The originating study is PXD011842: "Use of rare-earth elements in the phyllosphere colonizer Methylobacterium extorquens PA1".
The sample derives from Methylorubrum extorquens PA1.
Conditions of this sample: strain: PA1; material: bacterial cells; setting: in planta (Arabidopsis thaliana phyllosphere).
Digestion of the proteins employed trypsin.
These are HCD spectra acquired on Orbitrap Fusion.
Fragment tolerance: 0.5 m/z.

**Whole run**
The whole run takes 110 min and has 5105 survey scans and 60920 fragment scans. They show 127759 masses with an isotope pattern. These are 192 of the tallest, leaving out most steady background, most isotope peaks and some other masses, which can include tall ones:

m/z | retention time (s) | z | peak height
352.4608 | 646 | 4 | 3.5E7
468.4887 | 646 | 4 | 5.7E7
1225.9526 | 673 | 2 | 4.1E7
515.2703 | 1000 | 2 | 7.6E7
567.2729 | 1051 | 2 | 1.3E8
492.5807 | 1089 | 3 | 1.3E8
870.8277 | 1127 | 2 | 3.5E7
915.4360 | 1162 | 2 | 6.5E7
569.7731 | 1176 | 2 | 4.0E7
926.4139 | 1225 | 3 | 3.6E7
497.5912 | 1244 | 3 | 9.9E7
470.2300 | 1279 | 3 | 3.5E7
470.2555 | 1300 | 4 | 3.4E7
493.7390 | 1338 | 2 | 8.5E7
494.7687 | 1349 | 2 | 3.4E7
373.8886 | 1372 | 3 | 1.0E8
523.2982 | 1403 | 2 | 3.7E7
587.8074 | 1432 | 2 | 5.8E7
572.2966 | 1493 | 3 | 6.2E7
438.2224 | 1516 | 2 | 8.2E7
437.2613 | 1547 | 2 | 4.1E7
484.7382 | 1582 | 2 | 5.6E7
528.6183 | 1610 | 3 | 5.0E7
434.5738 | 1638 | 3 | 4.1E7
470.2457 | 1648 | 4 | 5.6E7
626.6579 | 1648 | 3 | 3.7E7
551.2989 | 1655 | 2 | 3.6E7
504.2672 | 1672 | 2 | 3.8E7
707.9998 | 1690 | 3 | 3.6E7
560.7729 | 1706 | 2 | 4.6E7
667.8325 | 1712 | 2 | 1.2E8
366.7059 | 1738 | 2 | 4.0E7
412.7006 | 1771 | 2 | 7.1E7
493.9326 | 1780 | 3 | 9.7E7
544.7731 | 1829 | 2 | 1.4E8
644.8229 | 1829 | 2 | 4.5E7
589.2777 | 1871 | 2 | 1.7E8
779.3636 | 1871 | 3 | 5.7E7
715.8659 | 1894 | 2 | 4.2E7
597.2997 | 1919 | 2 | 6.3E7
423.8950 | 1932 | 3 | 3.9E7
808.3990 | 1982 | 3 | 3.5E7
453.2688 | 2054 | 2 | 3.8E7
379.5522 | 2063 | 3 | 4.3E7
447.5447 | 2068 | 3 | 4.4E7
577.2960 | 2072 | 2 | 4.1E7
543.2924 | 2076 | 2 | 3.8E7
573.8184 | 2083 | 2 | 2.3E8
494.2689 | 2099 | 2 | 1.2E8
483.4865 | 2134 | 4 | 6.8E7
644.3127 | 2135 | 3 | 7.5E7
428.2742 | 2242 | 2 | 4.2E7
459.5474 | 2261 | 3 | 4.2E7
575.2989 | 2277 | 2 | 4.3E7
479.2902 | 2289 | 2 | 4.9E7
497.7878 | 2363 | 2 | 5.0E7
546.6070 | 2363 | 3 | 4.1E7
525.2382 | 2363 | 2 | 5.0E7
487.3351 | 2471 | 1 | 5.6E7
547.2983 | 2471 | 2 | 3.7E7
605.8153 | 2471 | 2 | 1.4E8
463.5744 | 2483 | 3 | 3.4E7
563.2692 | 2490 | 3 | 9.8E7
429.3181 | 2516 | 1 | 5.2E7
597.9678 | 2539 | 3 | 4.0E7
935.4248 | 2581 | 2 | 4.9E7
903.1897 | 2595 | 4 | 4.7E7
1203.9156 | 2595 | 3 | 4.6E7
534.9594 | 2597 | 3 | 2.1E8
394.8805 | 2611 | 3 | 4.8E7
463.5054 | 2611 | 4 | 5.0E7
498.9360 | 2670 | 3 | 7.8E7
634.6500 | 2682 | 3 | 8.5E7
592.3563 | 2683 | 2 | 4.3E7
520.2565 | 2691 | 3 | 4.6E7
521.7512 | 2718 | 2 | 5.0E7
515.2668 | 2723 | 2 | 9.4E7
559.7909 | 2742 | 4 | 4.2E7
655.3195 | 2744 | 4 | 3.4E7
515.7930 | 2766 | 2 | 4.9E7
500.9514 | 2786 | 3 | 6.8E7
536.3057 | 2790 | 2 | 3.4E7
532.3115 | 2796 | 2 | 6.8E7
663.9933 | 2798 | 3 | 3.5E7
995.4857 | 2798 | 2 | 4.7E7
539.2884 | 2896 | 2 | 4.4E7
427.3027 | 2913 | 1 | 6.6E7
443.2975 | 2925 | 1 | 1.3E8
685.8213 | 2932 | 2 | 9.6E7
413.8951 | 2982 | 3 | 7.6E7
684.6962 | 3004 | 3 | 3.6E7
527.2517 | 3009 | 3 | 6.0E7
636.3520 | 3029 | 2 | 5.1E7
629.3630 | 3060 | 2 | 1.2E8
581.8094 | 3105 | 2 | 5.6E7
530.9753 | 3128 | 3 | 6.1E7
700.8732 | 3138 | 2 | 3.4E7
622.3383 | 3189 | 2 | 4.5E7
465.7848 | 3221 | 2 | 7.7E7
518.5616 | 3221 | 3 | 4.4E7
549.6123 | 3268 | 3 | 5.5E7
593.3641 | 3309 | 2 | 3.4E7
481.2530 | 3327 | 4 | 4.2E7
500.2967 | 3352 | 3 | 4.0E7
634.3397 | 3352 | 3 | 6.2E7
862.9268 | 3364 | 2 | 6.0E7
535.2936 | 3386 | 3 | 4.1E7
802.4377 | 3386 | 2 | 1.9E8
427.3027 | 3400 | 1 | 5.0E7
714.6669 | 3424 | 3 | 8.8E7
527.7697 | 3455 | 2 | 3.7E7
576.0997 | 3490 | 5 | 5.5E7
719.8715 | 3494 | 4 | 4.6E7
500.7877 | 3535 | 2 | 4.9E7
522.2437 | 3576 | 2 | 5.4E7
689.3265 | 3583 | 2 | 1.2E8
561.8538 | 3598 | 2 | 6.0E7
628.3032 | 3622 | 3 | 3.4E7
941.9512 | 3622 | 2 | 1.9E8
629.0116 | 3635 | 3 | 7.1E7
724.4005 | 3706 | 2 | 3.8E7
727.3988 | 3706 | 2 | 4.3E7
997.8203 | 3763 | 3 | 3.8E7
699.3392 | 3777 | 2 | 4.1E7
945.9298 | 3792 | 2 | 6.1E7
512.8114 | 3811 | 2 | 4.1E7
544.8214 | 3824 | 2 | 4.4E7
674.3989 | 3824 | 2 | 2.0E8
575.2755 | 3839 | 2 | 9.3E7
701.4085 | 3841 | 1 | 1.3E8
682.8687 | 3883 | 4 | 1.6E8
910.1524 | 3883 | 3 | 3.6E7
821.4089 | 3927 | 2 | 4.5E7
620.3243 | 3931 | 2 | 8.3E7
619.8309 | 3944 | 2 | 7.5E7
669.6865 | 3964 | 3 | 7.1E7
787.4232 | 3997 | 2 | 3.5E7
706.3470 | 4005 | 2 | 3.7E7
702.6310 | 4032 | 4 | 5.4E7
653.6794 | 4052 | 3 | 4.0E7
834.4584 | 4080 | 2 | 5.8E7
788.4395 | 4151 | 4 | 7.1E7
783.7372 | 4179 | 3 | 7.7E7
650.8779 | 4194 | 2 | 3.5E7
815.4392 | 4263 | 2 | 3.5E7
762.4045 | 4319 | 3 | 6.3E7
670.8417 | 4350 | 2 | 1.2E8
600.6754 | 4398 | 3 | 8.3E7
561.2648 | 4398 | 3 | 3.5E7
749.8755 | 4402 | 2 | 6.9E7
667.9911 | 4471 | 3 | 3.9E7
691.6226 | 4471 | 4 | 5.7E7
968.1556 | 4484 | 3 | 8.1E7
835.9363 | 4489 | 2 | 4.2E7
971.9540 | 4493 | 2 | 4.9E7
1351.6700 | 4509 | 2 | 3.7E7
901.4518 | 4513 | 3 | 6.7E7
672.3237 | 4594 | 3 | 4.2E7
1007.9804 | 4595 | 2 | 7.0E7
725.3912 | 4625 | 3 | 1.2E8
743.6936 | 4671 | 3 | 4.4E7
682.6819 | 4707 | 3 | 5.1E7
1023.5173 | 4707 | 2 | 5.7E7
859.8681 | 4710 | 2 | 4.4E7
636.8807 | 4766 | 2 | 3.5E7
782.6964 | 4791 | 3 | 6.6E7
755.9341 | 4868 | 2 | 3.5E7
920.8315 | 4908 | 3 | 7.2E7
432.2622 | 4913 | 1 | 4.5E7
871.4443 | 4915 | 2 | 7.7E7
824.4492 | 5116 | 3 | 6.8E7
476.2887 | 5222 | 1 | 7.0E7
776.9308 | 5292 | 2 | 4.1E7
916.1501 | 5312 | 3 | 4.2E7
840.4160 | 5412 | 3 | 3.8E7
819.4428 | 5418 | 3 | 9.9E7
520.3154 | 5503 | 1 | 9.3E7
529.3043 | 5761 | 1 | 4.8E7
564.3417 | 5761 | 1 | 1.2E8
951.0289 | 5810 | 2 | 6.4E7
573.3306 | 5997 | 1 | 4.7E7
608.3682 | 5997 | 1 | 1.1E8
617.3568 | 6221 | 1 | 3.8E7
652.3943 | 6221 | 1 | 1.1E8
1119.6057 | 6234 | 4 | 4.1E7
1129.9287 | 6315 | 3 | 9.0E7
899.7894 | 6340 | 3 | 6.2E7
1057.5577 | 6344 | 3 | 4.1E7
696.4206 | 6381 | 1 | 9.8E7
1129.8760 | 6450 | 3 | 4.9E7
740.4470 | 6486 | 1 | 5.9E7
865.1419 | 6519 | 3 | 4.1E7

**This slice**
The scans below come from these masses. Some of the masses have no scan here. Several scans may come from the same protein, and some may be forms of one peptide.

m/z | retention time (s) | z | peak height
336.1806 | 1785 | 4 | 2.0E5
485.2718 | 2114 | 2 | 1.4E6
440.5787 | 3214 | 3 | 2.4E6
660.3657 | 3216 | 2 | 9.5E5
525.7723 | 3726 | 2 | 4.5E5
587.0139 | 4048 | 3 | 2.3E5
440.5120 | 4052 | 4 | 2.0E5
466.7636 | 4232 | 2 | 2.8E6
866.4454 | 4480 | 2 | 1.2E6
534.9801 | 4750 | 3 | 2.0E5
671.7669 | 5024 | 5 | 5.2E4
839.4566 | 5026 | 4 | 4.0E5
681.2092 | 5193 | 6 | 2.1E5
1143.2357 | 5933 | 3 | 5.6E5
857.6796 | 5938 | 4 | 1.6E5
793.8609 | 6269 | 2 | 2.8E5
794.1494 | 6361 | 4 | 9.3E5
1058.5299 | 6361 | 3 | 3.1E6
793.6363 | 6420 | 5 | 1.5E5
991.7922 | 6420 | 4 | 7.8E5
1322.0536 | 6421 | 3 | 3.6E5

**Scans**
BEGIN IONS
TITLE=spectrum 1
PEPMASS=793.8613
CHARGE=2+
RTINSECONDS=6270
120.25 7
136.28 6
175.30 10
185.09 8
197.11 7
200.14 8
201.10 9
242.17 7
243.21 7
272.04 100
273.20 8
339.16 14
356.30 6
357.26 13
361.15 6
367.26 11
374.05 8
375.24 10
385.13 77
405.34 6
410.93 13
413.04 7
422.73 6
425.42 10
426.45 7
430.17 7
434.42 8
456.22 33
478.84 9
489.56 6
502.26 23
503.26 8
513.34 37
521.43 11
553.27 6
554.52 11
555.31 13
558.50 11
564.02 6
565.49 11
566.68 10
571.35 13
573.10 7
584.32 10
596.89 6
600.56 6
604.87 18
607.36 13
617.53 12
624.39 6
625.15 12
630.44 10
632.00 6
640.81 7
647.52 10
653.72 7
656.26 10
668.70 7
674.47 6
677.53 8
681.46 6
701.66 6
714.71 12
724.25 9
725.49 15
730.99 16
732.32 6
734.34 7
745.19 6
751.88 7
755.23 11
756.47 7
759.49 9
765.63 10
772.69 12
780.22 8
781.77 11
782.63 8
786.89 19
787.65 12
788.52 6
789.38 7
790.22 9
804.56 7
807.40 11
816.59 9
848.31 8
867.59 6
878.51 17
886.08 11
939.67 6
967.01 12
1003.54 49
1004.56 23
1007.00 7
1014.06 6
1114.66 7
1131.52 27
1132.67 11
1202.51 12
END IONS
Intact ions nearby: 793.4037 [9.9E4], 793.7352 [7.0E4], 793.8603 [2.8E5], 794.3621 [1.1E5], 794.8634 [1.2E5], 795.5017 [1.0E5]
Assigned peaks: {"374.05": "y3", "647.52": "y5", "807.40": "y6", "1003.54": "y8", "502.26": "y8²⁺", "1131.52": "y10", "1202.51": "y11", "272.04": "b2", "385.13": "b3", "456.22": "b4", "513.34": "b5", "584.32": "b6", "681.46": "b7", "356.30": "y3-H2O", "789.38": "y6-H2O", "367.26": "b3-H2O", "357.26": "a3", "1004.56": "y8+i", "1132.67": "y10+i"}
Possible peptides:
#1 (carb)-DLLAGAPVC(cam)C(cam)LMSH (strong, 90%)
Source protein: Universal stress protein (KEC54_19240, A0AAX3WF04, Methylorubrum extorquens)

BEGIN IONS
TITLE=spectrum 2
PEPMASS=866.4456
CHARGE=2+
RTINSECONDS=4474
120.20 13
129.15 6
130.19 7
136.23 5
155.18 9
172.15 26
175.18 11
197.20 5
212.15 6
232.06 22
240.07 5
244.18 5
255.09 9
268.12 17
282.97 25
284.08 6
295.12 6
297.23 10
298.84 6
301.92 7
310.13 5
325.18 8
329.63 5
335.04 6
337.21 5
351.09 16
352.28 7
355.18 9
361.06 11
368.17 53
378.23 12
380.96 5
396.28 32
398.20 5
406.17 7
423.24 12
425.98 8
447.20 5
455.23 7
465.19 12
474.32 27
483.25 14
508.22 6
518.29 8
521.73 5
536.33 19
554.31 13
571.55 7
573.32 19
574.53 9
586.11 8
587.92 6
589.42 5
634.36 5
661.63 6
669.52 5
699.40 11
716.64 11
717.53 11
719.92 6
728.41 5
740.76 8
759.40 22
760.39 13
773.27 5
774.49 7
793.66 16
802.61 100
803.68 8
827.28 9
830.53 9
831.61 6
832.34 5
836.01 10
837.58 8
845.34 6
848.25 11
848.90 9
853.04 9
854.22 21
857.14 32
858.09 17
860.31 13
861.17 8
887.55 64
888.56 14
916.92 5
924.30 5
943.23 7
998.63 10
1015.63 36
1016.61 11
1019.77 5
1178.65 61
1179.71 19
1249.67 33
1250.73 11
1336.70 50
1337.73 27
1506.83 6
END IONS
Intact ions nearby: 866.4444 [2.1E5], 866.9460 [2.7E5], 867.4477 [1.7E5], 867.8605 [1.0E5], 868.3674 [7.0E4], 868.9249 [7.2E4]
Assigned peaks: {"175.18": "y1", "232.06": "y2", "474.32": "y4", "573.32": "y5", "759.40": "y6", "830.53": "y7", "887.55": "y8", "1015.63": "y9", "508.22": "y9²⁺", "1178.65": "y10", "1249.67": "y11", "1336.70": "y12", "1506.83": "y14", "802.61": "y15²⁺", "129.15": "b2", "396.28": "b5", "483.25": "b6", "554.31": "b7", "845.34": "b9", "998.63": "y9-NH3", "378.23": "b5-H2O", "465.19": "b6-H2O", "536.33": "b7-H2O", "699.40": "b8-H2O", "255.09": "a4", "368.17": "a5", "455.23": "a6", "857.14": "prec-H2O²⁺", "136.23": "imm. Y", "760.39": "y6+i", "831.61": "y7+i", "888.56": "y8+i", "1016.61": "y9+i", "1179.71": "y10+i", "1250.73": "y11+i", "1337.73": "y12+i"}
Possible peptides:
#1 AGPGLSAYQGAWVLEGR (very strong, 99%)
Source protein: Uncharacterized protein (KEC54_00220, A0AAX3WF49, Methylorubrum extorquens)

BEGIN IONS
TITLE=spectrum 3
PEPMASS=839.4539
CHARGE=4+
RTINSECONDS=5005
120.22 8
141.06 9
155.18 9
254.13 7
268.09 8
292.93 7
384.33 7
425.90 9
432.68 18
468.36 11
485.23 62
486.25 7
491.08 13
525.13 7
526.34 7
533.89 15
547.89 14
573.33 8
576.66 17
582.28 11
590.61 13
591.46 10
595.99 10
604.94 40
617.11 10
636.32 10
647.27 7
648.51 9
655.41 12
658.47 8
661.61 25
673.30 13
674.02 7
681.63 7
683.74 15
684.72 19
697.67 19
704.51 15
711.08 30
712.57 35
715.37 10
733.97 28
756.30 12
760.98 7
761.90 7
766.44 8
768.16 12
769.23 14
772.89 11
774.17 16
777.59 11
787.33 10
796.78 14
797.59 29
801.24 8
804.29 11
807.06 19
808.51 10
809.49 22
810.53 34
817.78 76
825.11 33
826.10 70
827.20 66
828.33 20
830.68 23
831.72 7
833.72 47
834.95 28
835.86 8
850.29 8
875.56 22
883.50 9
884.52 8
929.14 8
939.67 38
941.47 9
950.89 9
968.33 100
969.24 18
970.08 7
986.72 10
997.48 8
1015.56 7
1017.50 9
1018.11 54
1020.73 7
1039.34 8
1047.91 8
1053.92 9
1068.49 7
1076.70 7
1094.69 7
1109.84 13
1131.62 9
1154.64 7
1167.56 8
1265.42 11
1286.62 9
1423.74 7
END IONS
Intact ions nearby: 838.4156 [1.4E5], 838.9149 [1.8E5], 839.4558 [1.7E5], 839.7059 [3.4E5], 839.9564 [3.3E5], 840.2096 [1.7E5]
Assigned peaks: {"485.23": "y4", "883.50": "y8", "655.41": "y13²⁺", "769.23": "y16²⁺", "797.59": "y17²⁺", "826.10": "y18²⁺", "875.56": "y19²⁺", "939.67": "y21²⁺", "968.33": "y22²⁺", "1017.50": "y23²⁺", "1131.62": "y26²⁺", "756.30": "b8", "1094.69": "b12", "547.89": "b12²⁺", "604.94": "b14²⁺", "661.61": "b15²⁺", "711.08": "b16²⁺", "768.16": "b18²⁺", "468.36": "y4-NH3", "582.28": "y5-H2O", "486.25": "y4+i"}
Possible peptides:
#1 GAAEGDRVAGPIGGIVGGAVGGAVGGVNGVLGIDPGRR (very strong, 99%)
Source protein: Uncharacterized protein (BK022_14800, A0A1S1P2Z8, Methylorubrum extorquens)

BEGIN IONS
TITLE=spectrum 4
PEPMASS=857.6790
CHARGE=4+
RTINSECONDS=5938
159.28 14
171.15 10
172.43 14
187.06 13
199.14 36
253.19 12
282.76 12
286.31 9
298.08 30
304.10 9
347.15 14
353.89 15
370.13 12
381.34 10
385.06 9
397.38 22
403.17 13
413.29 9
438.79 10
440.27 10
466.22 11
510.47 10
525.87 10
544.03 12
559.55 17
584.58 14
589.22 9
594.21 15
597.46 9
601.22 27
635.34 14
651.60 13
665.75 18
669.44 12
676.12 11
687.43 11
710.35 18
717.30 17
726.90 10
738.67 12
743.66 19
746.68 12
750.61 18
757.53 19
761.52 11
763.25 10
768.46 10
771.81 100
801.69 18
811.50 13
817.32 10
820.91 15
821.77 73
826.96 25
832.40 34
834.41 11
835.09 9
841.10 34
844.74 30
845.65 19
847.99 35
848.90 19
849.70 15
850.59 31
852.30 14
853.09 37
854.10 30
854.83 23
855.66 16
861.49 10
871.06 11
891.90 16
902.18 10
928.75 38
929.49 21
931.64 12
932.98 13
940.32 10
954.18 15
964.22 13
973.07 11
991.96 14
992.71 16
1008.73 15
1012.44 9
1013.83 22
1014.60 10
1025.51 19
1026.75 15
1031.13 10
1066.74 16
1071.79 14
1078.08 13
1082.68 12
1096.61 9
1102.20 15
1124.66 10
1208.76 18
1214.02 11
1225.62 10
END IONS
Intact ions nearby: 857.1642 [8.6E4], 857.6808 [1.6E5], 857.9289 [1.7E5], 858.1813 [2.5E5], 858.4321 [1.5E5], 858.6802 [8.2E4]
Assigned peaks: {"1025.51": "y9", "1096.61": "y10", "771.81": "y14²⁺", "1071.79": "y20²⁺", "199.14": "b2", "298.08": "b3", "397.38": "b4", "597.46": "b6", "171.15": "a2", "853.09": "prec-H2O⁴⁺"}
Possible peptides:
#1 VVVVSIDDGESADDTADVVGFLQAHDIEATAIR (strong, 90%)
Source protein: Universal stress protein (KEC54_19240, A0AAX3WF04, Methylorubrum extorquens)

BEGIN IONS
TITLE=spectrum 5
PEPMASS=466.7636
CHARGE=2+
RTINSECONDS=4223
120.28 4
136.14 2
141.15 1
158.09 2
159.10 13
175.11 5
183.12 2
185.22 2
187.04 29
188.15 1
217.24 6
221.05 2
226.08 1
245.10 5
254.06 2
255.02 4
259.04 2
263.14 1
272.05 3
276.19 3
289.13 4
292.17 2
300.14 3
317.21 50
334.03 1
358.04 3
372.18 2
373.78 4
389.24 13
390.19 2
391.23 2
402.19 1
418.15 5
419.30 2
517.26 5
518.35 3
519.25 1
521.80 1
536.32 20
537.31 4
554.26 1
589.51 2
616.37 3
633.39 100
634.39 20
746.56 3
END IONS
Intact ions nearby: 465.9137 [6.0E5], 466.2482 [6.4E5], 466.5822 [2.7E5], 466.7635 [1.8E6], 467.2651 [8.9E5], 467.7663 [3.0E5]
Assigned peaks: {"175.11": "y1", "276.19": "y2", "389.24": "y3", "536.32": "y4", "633.39": "y5", "317.21": "y5²⁺", "746.56": "y6", "373.78": "y6²⁺", "187.04": "b2", "300.14": "b3", "616.37": "y5-NH3", "159.10": "a2", "272.05": "a3", "390.19": "y3+i", "537.31": "y4+i", "634.39": "y5+i"}
Possible peptides:
#1 DALPFLTR (very strong, 99%)
Source protein: Universal stress protein (KEC54_19240, A0AAX3WF04, Methylorubrum extorquens)

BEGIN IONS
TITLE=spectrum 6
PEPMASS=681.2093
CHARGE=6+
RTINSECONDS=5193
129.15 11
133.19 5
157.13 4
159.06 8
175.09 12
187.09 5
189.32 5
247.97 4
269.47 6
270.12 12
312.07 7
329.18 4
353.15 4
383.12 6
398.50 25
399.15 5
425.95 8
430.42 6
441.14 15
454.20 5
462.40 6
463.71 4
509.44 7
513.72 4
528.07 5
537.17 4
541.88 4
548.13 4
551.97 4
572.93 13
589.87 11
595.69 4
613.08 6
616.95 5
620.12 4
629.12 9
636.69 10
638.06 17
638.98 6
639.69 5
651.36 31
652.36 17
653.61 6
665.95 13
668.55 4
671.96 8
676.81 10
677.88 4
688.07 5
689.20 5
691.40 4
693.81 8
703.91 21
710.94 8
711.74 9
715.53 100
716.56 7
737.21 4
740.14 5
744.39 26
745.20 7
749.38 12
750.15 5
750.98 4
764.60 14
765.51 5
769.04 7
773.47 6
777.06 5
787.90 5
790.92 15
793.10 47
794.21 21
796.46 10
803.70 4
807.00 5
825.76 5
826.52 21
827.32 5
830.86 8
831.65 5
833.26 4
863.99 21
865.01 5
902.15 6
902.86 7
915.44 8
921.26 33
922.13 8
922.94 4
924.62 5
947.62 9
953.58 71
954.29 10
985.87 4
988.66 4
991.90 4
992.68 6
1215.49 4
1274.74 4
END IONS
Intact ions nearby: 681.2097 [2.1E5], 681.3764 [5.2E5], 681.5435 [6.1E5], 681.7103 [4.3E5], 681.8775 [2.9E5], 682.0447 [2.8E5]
Assigned peaks: {"175.09": "y1", "398.50": "y6²⁺", "1274.74": "y11", "638.06": "y11²⁺", "749.38": "y20³⁺", "793.10": "y21³⁺", "921.26": "y25³⁺", "953.58": "y26³⁺", "441.14": "b5", "270.12": "b6²⁺", "651.36": "b7", "764.60": "b8", "924.62": "b9", "715.53": "b21³⁺", "652.36": "b7+i", "765.51": "b8+i"}
Possible peptides:
#1 KPASGPLLC(cam)SVDPGDLVMHLGRPVLVVPPGLDHLDVRR (very strong, 99%)
Source protein: Universal stress protein (KEC54_19240, A0AAX3WF04, Methylorubrum extorquens)

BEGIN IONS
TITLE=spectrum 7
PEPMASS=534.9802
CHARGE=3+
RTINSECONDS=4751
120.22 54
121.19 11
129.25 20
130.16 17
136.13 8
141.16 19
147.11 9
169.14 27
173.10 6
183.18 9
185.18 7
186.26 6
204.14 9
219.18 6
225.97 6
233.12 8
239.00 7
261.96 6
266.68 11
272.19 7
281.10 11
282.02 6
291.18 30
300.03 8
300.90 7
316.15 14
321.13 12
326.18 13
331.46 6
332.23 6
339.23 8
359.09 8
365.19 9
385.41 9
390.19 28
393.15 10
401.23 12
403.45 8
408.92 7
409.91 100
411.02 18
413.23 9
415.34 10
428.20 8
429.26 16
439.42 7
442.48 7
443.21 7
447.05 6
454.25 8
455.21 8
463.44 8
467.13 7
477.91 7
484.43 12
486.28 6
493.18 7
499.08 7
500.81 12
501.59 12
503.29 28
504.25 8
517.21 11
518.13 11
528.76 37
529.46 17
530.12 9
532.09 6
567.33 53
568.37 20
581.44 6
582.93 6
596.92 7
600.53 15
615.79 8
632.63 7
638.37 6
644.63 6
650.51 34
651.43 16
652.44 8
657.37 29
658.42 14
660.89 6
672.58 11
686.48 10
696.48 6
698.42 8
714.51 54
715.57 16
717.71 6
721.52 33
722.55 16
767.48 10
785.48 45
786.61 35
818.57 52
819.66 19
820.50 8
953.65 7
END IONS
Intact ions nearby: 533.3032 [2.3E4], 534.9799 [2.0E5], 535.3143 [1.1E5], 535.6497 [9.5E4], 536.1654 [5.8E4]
Assigned peaks: {"147.11": "y1", "204.14": "y2", "291.18": "y3", "390.19": "y4", "503.29": "y5", "650.51": "y6", "721.52": "y7", "818.57": "y8", "409.91": "y8²⁺", "339.23": "b3", "454.25": "b4", "567.33": "b5", "714.51": "b6", "785.48": "b7", "393.15": "b7²⁺", "953.65": "b9", "486.28": "y5-NH3", "696.48": "b6-H2O", "120.22": "imm. F", "504.25": "y5+i", "568.37": "b5+i", "651.43": "y6+i", "715.57": "b6+i", "722.55": "y7+i", "819.66": "y8+i"}
Possible peptides:
#1 KPIDIFAPAFIVSGK (very strong, 99%)
Source protein: Uncharacterized protein (KEC54_00220, A0AAX3WF49, Methylorubrum extorquens)

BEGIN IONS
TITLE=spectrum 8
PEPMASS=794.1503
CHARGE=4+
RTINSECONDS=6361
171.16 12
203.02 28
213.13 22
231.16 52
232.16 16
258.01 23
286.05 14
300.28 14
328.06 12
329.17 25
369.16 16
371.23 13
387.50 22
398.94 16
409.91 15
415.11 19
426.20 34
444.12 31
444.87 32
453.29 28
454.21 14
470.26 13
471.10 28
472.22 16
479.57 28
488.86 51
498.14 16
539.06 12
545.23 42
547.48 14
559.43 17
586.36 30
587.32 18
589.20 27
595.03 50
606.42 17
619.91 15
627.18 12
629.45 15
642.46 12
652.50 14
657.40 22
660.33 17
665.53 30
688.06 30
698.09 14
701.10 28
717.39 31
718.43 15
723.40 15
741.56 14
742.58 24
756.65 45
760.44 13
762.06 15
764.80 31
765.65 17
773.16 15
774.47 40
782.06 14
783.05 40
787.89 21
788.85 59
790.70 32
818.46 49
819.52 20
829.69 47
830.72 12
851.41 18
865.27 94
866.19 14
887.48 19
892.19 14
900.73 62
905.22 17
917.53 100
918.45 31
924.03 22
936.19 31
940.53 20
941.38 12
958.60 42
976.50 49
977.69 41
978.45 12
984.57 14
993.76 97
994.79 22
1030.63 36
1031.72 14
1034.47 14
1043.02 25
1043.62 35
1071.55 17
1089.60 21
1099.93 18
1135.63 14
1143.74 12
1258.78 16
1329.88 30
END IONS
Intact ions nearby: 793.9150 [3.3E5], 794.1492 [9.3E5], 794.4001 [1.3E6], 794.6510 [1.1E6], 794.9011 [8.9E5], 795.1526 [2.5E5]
Assigned peaks: {"232.16": "y2", "369.16": "y3", "426.20": "y4", "589.20": "y5", "660.33": "y6", "717.39": "y7", "818.46": "y8", "409.91": "y8²⁺", "917.53": "y9", "1030.63": "y10", "1143.74": "y11", "1258.78": "y12", "1329.88": "y13", "665.53": "y13²⁺", "701.10": "y14²⁺", "829.69": "y16²⁺", "865.27": "y17²⁺", "900.73": "y18²⁺", "936.19": "y19²⁺", "993.76": "y20²⁺", "1043.02": "y21²⁺", "1099.93": "y22²⁺", "231.16": "b2", "976.50": "b11", "1089.60": "b12", "723.40": "b16²⁺", "958.60": "b21²⁺", "213.13": "b2-H2O", "371.23": "b4-H2O", "1071.55": "b12-H2O", "887.48": "b10-H2O or b19²⁺", "718.43": "y7+i", "819.52": "y8+i", "918.45": "y9+i", "1031.72": "y10+i"}
Possible peptides:
#1 TETGGSATSLALVDAAAEQAADLIVTGAYGHGR (very strong, 99%)
Source protein: Universal stress protein (KEC54_19240, A0AAX3WF04, Methylorubrum extorquens)

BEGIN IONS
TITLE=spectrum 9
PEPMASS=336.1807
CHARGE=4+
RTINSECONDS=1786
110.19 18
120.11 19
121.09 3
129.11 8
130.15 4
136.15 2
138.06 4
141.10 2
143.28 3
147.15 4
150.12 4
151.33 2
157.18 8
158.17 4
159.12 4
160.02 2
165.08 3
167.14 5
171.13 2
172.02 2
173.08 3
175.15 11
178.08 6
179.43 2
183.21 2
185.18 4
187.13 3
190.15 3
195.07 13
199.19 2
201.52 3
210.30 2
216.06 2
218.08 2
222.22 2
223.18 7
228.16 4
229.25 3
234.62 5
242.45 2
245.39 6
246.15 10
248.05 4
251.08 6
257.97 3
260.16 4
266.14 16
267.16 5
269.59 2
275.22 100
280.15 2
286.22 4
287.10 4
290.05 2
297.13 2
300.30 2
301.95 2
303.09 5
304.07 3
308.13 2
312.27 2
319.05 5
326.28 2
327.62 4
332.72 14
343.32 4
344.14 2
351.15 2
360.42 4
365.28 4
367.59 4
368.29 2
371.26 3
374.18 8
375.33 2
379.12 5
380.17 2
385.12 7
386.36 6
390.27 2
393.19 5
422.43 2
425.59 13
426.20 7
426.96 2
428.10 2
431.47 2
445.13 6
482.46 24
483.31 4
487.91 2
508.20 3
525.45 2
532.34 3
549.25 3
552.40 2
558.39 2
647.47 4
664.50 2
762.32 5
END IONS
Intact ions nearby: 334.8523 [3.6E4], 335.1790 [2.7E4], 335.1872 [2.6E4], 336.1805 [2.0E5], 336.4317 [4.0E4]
Assigned peaks: {"175.15": "y1", "246.15": "y2", "275.22": "y4²⁺", "332.72": "y5²⁺", "425.59": "y7²⁺", "482.46": "y8²⁺", "185.18": "b2", "379.12": "b4", "157.18": "a2 or y1-H2O", "110.19": "imm. H", "120.11": "imm. F", "380.17": "b4+i"}
Possible peptides:
#1 LAGHLADDFRAR (very strong, 99%)
Source protein: Universal stress protein (KEC54_19240, A0AAX3WF04, Methylorubrum extorquens)

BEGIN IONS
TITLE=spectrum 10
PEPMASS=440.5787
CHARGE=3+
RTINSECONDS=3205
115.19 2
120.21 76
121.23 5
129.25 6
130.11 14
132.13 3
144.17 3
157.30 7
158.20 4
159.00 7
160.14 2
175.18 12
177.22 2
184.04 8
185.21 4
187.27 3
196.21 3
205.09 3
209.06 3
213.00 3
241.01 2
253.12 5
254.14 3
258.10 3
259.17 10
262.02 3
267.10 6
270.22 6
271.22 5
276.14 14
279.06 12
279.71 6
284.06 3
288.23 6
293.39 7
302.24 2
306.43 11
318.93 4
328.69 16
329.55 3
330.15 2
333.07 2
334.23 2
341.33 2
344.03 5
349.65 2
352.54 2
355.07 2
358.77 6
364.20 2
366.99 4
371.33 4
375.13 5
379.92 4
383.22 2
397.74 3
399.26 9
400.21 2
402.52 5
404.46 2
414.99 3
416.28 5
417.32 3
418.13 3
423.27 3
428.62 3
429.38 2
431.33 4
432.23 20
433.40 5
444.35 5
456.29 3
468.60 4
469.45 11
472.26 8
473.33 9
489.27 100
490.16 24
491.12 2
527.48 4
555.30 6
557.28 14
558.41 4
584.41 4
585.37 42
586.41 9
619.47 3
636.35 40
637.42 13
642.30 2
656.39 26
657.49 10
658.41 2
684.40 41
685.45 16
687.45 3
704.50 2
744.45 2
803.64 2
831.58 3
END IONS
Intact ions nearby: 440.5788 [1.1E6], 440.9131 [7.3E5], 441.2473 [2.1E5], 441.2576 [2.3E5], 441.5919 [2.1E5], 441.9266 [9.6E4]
Assigned peaks: {"175.18": "y1", "276.14": "y2", "432.23": "y4", "489.27": "y5", "636.35": "y6", "270.22": "b2", "399.26": "b3", "585.37": "b4", "684.40": "b5", "473.33": "b8²⁺", "259.17": "y2-NH3", "120.21": "imm. F", "159.00": "imm. W", "400.21": "b3+i", "433.40": "y4+i", "490.16": "y5+i", "586.41": "b4+i", "637.42": "y6+i", "685.45": "b5+i"}
Possible peptides:
#1 LREWVFGGVTR (very strong, 99%)
Source protein: Universal stress protein (KEC54_19240, A0AAX3WF04, Methylorubrum extorquens)

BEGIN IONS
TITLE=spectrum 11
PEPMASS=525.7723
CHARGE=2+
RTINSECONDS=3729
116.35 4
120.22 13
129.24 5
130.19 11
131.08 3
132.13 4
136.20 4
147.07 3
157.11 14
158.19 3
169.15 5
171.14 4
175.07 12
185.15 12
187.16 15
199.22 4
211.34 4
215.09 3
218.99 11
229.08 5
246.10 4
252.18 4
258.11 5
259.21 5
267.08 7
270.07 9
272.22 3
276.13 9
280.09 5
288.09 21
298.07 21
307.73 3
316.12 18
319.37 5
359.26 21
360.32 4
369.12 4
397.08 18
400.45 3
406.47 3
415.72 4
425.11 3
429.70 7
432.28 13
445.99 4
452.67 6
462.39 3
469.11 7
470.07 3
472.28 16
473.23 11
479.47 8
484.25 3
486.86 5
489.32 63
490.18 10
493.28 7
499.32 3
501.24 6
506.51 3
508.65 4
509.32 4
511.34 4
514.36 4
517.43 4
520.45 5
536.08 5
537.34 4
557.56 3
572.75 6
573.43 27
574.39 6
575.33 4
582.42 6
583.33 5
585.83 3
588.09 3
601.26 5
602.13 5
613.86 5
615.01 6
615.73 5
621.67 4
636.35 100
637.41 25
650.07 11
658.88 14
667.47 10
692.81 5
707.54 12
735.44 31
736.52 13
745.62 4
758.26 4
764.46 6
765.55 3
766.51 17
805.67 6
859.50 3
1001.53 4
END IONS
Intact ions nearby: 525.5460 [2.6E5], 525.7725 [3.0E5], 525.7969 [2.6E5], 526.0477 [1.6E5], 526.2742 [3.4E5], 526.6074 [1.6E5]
Relative to scan 10, the neutral mass is about 269.18 Da lighter. Shared peaks include scan 10's y1, y2, y4, y5 and y6. Moved by the same mass: scan 10's b4 to 316.12 (b2 here).
Assigned peaks: {"175.07": "y1", "276.13": "y2", "432.28": "y4", "489.32": "y5", "636.35": "y6", "735.44": "y7", "316.12": "b2", "157.11": "y1-H2O", "472.28": "y5-NH3", "359.26": "y7-H2O²⁺", "298.07": "b2-H2O", "397.08": "b3-H2O", "601.26": "b5-H2O", "288.09": "a2", "120.22": "imm. F", "490.18": "y5+i", "637.41": "y6+i", "736.52": "y7+i"}
Possible peptides:
#1 EWVFGGVTR (very strong, 99%)
Source protein: Universal stress protein (KEC54_19240, A0AAX3WF04, Methylorubrum extorquens)

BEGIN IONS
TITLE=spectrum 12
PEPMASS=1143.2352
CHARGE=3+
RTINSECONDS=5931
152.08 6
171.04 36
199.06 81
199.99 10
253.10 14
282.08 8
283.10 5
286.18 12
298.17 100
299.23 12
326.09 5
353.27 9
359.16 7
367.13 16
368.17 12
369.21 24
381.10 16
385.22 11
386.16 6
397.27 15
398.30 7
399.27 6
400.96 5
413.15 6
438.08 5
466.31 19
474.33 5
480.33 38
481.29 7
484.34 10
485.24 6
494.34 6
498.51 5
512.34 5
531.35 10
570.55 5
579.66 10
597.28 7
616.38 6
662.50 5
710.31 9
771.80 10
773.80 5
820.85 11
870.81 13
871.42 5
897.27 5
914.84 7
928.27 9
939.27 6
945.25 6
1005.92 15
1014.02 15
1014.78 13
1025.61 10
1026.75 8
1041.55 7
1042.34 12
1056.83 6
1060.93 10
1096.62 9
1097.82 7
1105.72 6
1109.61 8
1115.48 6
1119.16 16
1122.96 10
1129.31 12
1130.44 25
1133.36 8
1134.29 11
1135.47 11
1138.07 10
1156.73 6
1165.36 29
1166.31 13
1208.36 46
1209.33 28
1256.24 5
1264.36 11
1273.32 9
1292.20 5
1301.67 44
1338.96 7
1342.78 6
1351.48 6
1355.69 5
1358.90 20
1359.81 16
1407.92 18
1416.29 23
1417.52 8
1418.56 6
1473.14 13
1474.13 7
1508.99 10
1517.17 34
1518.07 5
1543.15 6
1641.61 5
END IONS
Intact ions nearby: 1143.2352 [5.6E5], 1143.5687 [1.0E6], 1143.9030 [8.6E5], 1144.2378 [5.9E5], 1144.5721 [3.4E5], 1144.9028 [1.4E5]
The same neutral mass as scan 4, in a different charge state and at about the same time. The peaks in common include that scan's b2, b3, b4, b6, y9 and y10.
Assigned peaks: {"359.16": "y3", "531.35": "y5", "1025.61": "y9", "1096.62": "y10", "820.85": "y15²⁺", "870.81": "y16²⁺", "928.27": "y17²⁺", "1014.02": "y19²⁺", "1129.31": "y21²⁺", "1208.36": "y23²⁺", "1358.90": "y26²⁺", "1416.29": "y27²⁺", "1473.14": "y28²⁺", "199.06": "b2", "298.17": "b3", "397.27": "b4", "484.34": "b5", "597.28": "b6", "871.42": "y8-NH3", "1292.20": "y25-H2O²⁺", "466.31": "b5-H2O", "171.04": "a2", "369.21": "a4", "1026.75": "y9+i"}
Possible peptides:
#1 VVVVSIDDGESADDTADVVGFLQAHDIEATAIR (very strong, 99%)
Source protein: Universal stress protein (KEC54_19240, A0AAX3WF04, Methylorubrum extorquens)

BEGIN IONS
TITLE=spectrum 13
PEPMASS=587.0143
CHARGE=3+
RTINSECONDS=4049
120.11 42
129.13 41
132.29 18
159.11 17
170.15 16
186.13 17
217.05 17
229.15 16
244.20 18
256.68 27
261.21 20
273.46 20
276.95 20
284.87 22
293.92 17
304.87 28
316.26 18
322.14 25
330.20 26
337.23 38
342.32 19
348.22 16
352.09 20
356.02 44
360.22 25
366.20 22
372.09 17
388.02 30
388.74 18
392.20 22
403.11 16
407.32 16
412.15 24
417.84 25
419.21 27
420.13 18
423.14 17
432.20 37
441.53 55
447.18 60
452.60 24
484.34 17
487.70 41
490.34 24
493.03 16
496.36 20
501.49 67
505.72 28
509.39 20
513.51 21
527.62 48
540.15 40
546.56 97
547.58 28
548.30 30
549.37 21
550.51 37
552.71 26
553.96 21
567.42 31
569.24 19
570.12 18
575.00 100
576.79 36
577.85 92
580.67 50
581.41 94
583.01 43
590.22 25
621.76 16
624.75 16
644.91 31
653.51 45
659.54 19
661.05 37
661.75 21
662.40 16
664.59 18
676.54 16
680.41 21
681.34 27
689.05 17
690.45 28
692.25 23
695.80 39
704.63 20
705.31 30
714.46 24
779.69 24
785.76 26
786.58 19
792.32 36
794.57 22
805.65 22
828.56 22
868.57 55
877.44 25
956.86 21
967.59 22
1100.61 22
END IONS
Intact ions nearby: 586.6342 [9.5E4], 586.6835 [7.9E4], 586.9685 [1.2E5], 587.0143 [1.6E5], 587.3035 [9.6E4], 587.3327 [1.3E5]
Relative to scan 7, the neutral mass is about 156.10 Da heavier. Recurring here: that scan's b5 and b6. Shifted by that mass: that scan's y2 to 360.22 (y3 here), y3 to 447.18 (y4 here), y4 to 546.56 (y5 here), y5 to 659.54 (y6 here), y7 to 877.44 (y8 here).
Assigned peaks: {"360.22": "y3", "447.18": "y4", "546.56": "y5", "659.54": "y6", "877.44": "y8", "487.70": "y9²⁺", "653.51": "y12²⁺", "170.15": "b3²⁺", "567.42": "b5", "714.46": "b6", "1100.61": "b10", "342.32": "y3-H2O", "581.41": "prec-H2O³⁺", "120.11": "imm. F", "547.58": "y5+i"}
Possible peptides:
#1 KPIDIFAPAFIVSGKR (very strong, 99%)
Source protein: Uncharacterized protein (KEC54_00220, A0AAX3WF49, Methylorubrum extorquens)

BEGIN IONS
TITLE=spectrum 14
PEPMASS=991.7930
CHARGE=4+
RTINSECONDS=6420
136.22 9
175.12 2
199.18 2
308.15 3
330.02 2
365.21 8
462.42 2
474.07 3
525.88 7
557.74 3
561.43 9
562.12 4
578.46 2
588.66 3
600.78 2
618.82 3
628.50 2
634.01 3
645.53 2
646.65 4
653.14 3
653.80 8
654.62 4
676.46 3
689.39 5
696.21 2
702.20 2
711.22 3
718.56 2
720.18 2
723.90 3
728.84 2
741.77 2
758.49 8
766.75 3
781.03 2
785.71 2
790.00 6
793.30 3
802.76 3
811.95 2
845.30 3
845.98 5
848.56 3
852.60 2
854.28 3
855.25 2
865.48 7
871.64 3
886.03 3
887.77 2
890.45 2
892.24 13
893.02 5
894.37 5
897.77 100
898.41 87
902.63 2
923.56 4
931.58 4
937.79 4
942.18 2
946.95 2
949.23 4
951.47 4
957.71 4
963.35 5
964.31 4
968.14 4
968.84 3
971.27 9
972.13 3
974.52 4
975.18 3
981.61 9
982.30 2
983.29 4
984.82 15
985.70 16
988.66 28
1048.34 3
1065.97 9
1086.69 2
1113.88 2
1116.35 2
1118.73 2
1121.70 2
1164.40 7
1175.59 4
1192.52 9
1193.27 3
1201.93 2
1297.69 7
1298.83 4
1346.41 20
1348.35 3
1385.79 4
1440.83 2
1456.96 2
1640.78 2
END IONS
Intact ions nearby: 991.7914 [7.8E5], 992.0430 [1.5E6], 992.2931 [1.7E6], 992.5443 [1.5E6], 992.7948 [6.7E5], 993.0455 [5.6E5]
Assigned peaks: {"175.12": "y1", "758.49": "y6", "871.64": "y7", "984.82": "y8", "1385.79": "y12", "1456.96": "y13", "981.61": "y18²⁺", "1065.97": "y20²⁺", "1192.52": "y23²⁺", "897.77": "y26³⁺", "1175.59": "b12", "365.21": "b4-H2O", "923.56": "b10-H2O", "199.18": "a2", "136.22": "imm. Y"}
Possible peptides:
#1 LIGVAAEEASYAVPPIGPVPASAYALAANSELILNDLKR (very strong, 99%)
Source protein: Universal stress protein (KEC54_19240, A0AAX3WF04, Methylorubrum extorquens)

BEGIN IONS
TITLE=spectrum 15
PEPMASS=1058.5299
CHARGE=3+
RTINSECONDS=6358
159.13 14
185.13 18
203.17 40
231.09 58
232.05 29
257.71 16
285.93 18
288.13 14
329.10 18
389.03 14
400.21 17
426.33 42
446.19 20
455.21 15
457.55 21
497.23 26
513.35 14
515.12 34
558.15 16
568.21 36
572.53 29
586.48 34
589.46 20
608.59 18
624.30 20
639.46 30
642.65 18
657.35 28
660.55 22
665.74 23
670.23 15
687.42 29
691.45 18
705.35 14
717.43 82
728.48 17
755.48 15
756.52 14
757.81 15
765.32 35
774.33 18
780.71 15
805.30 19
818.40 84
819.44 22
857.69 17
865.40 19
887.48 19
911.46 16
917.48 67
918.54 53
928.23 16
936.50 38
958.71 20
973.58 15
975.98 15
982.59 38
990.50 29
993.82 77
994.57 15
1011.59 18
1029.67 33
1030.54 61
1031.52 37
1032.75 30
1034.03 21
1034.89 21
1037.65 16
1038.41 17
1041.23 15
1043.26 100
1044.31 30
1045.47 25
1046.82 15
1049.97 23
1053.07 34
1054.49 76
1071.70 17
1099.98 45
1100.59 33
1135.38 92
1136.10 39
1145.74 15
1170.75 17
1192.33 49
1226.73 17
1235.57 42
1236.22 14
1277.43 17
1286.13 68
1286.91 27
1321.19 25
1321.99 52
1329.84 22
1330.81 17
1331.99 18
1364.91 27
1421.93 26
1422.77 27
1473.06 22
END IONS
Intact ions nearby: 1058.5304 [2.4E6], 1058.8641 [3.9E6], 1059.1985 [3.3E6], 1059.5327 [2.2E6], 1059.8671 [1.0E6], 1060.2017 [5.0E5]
The same neutral mass as scan 8, at another charge and at about the same time. Recurring here: scan 8's y7, y8, y9, y10, y13, y20²⁺, y21²⁺ and y22²⁺.
Assigned peaks: {"185.13": "y3²⁺", "426.33": "y4", "717.43": "y7", "818.40": "y8", "917.48": "y9", "1030.54": "y10", "572.53": "y11²⁺", "1329.84": "y13", "993.82": "y20²⁺", "1043.26": "y21²⁺", "1099.98": "y22²⁺", "1135.38": "y23²⁺", "1235.57": "y25²⁺", "1286.13": "y26²⁺", "1321.19": "y27²⁺", "1364.91": "y28²⁺", "1421.93": "y30²⁺", "231.09": "b2", "446.19": "b5", "705.35": "b8", "958.71": "b21²⁺", "774.33": "b9-H2O", "203.17": "a2", "887.48": "b19²⁺ or b10-H2O", "819.44": "y8+i", "1031.52": "y10+i", "1330.81": "y13+i"}
Possible peptides:
#1 TETGGSATSLALVDAAAEQAADLIVTGAYGHGR (very strong, 99%)
Source protein: Universal stress protein (KEC54_19240, A0AAX3WF04, Methylorubrum extorquens)

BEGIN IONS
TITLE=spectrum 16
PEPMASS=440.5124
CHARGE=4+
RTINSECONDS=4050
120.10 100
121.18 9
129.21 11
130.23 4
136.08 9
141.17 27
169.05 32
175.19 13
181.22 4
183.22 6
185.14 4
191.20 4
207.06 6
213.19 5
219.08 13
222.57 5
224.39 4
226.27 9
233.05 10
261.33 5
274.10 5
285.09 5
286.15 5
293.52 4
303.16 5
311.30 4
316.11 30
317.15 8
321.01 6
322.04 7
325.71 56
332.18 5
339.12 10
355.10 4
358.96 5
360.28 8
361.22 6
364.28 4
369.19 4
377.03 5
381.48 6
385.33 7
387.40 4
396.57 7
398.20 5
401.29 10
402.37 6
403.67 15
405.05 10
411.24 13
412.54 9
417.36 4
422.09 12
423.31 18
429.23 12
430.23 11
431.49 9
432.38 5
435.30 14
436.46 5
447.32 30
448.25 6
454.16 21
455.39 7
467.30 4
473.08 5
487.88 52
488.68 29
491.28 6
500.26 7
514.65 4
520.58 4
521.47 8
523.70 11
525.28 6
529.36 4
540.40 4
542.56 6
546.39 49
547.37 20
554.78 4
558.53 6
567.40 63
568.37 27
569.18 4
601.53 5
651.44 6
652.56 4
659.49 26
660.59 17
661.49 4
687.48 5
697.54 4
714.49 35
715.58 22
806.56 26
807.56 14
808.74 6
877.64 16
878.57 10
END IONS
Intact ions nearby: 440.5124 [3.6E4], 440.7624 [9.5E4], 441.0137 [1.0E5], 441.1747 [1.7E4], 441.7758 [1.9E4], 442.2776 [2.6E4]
The same neutral mass as scan 13, at another charge and at about the same time. The peaks in common include that scan's b5, b6, y3, y4, y5, y6, y8 and y9²⁺.
Assigned peaks: {"175.19": "y1", "360.28": "y3", "447.32": "y4", "546.39": "y5", "659.49": "y6", "806.56": "y7", "877.64": "y8", "487.88": "y9²⁺", "325.71": "y9³⁺", "226.27": "b2", "567.40": "b5", "714.49": "b6", "311.30": "a3", "120.10": "imm. F", "448.25": "y4+i", "547.37": "y5+i", "568.37": "b5+i", "807.56": "y7+i", "878.57": "y8+i"}
Possible peptides:
#1 KPIDIFAPAFIVSGKR (very strong, 99%)
Source protein: Uncharacterized protein (KEC54_00220, A0AAX3WF49, Methylorubrum extorquens)

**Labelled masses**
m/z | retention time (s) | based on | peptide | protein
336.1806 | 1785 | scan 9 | LAGHLADDFRAR | Universal stress protein (A0AAX3WF04)
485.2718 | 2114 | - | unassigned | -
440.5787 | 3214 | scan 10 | LREWVFGGVTR | Universal stress protein (A0AAX3WF04)
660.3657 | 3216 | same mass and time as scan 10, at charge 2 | LREWVFGGVTR | Universal stress protein (A0AAX3WF04)
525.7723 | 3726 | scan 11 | EWVFGGVTR | Universal stress protein (A0AAX3WF04)
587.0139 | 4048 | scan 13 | KPIDIFAPAFIVSGKR | Uncharacterized protein (A0AAX3WF49)
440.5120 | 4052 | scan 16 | KPIDIFAPAFIVSGKR | Uncharacterized protein (A0AAX3WF49)
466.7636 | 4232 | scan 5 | DALPFLTR | Universal stress protein (A0AAX3WF04)
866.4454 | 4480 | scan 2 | AGPGLSAYQGAWVLEGR | Uncharacterized protein (A0AAX3WF49)
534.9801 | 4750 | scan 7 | KPIDIFAPAFIVSGK | Uncharacterized protein (A0AAX3WF49)
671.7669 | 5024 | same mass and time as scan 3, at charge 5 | GAAEGDRVAGPIGGIVGGAVGGAVGGVNGVLGIDPGRR | Uncharacterized protein (A0A1S1P2Z8)
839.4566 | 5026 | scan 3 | GAAEGDRVAGPIGGIVGGAVGGAVGGVNGVLGIDPGRR | Uncharacterized protein (A0A1S1P2Z8)
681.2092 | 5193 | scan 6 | KPASGPLLC(cam)SVDPGDLVMHLGRPVLVVPPGLDHLDVRR | Universal stress protein (A0AAX3WF04)
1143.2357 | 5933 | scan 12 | VVVVSIDDGESADDTADVVGFLQAHDIEATAIR | Universal stress protein (A0AAX3WF04)
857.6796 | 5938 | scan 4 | VVVVSIDDGESADDTADVVGFLQAHDIEATAIR | Universal stress protein (A0AAX3WF04)
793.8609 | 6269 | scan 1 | (carb)-DLLAGAPVC(cam)C(cam)LMSH | Universal stress protein (A0AAX3WF04)
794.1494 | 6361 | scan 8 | TETGGSATSLALVDAAAEQAADLIVTGAYGHGR | Universal stress protein (A0AAX3WF04)
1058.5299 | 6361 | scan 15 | TETGGSATSLALVDAAAEQAADLIVTGAYGHGR | Universal stress protein (A0AAX3WF04)
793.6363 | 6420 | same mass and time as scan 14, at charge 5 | LIGVAAEEASYAVPPIGPVPASAYALAANSELILNDLKR | Universal stress protein (A0AAX3WF04)
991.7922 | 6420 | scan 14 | LIGVAAEEASYAVPPIGPVPASAYALAANSELILNDLKR | Universal stress protein (A0AAX3WF04)
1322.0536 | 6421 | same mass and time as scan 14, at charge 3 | LIGVAAEEASYAVPPIGPVPASAYALAANSELILNDLKR | Universal stress protein (A0AAX3WF04)

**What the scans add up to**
- Scans 1, 4, 5, 6, 8, 9, 10, 11, 12, 14 and 15: 9 peptides of Universal stress protein (KEC54_19240, A0AAX3WF04, Methylorubrum extorquens). These scans cover residues 22-72, 115-152, 169-176 and 180-270 of its 270 residues.
- Scans 2, 7, 13 and 16: 3 peptides of Uncharacterized protein (KEC54_00220, A0AAX3WF49, Methylorubrum extorquens). These scans cover residues 28-44 and 61-76 of its 142 residues.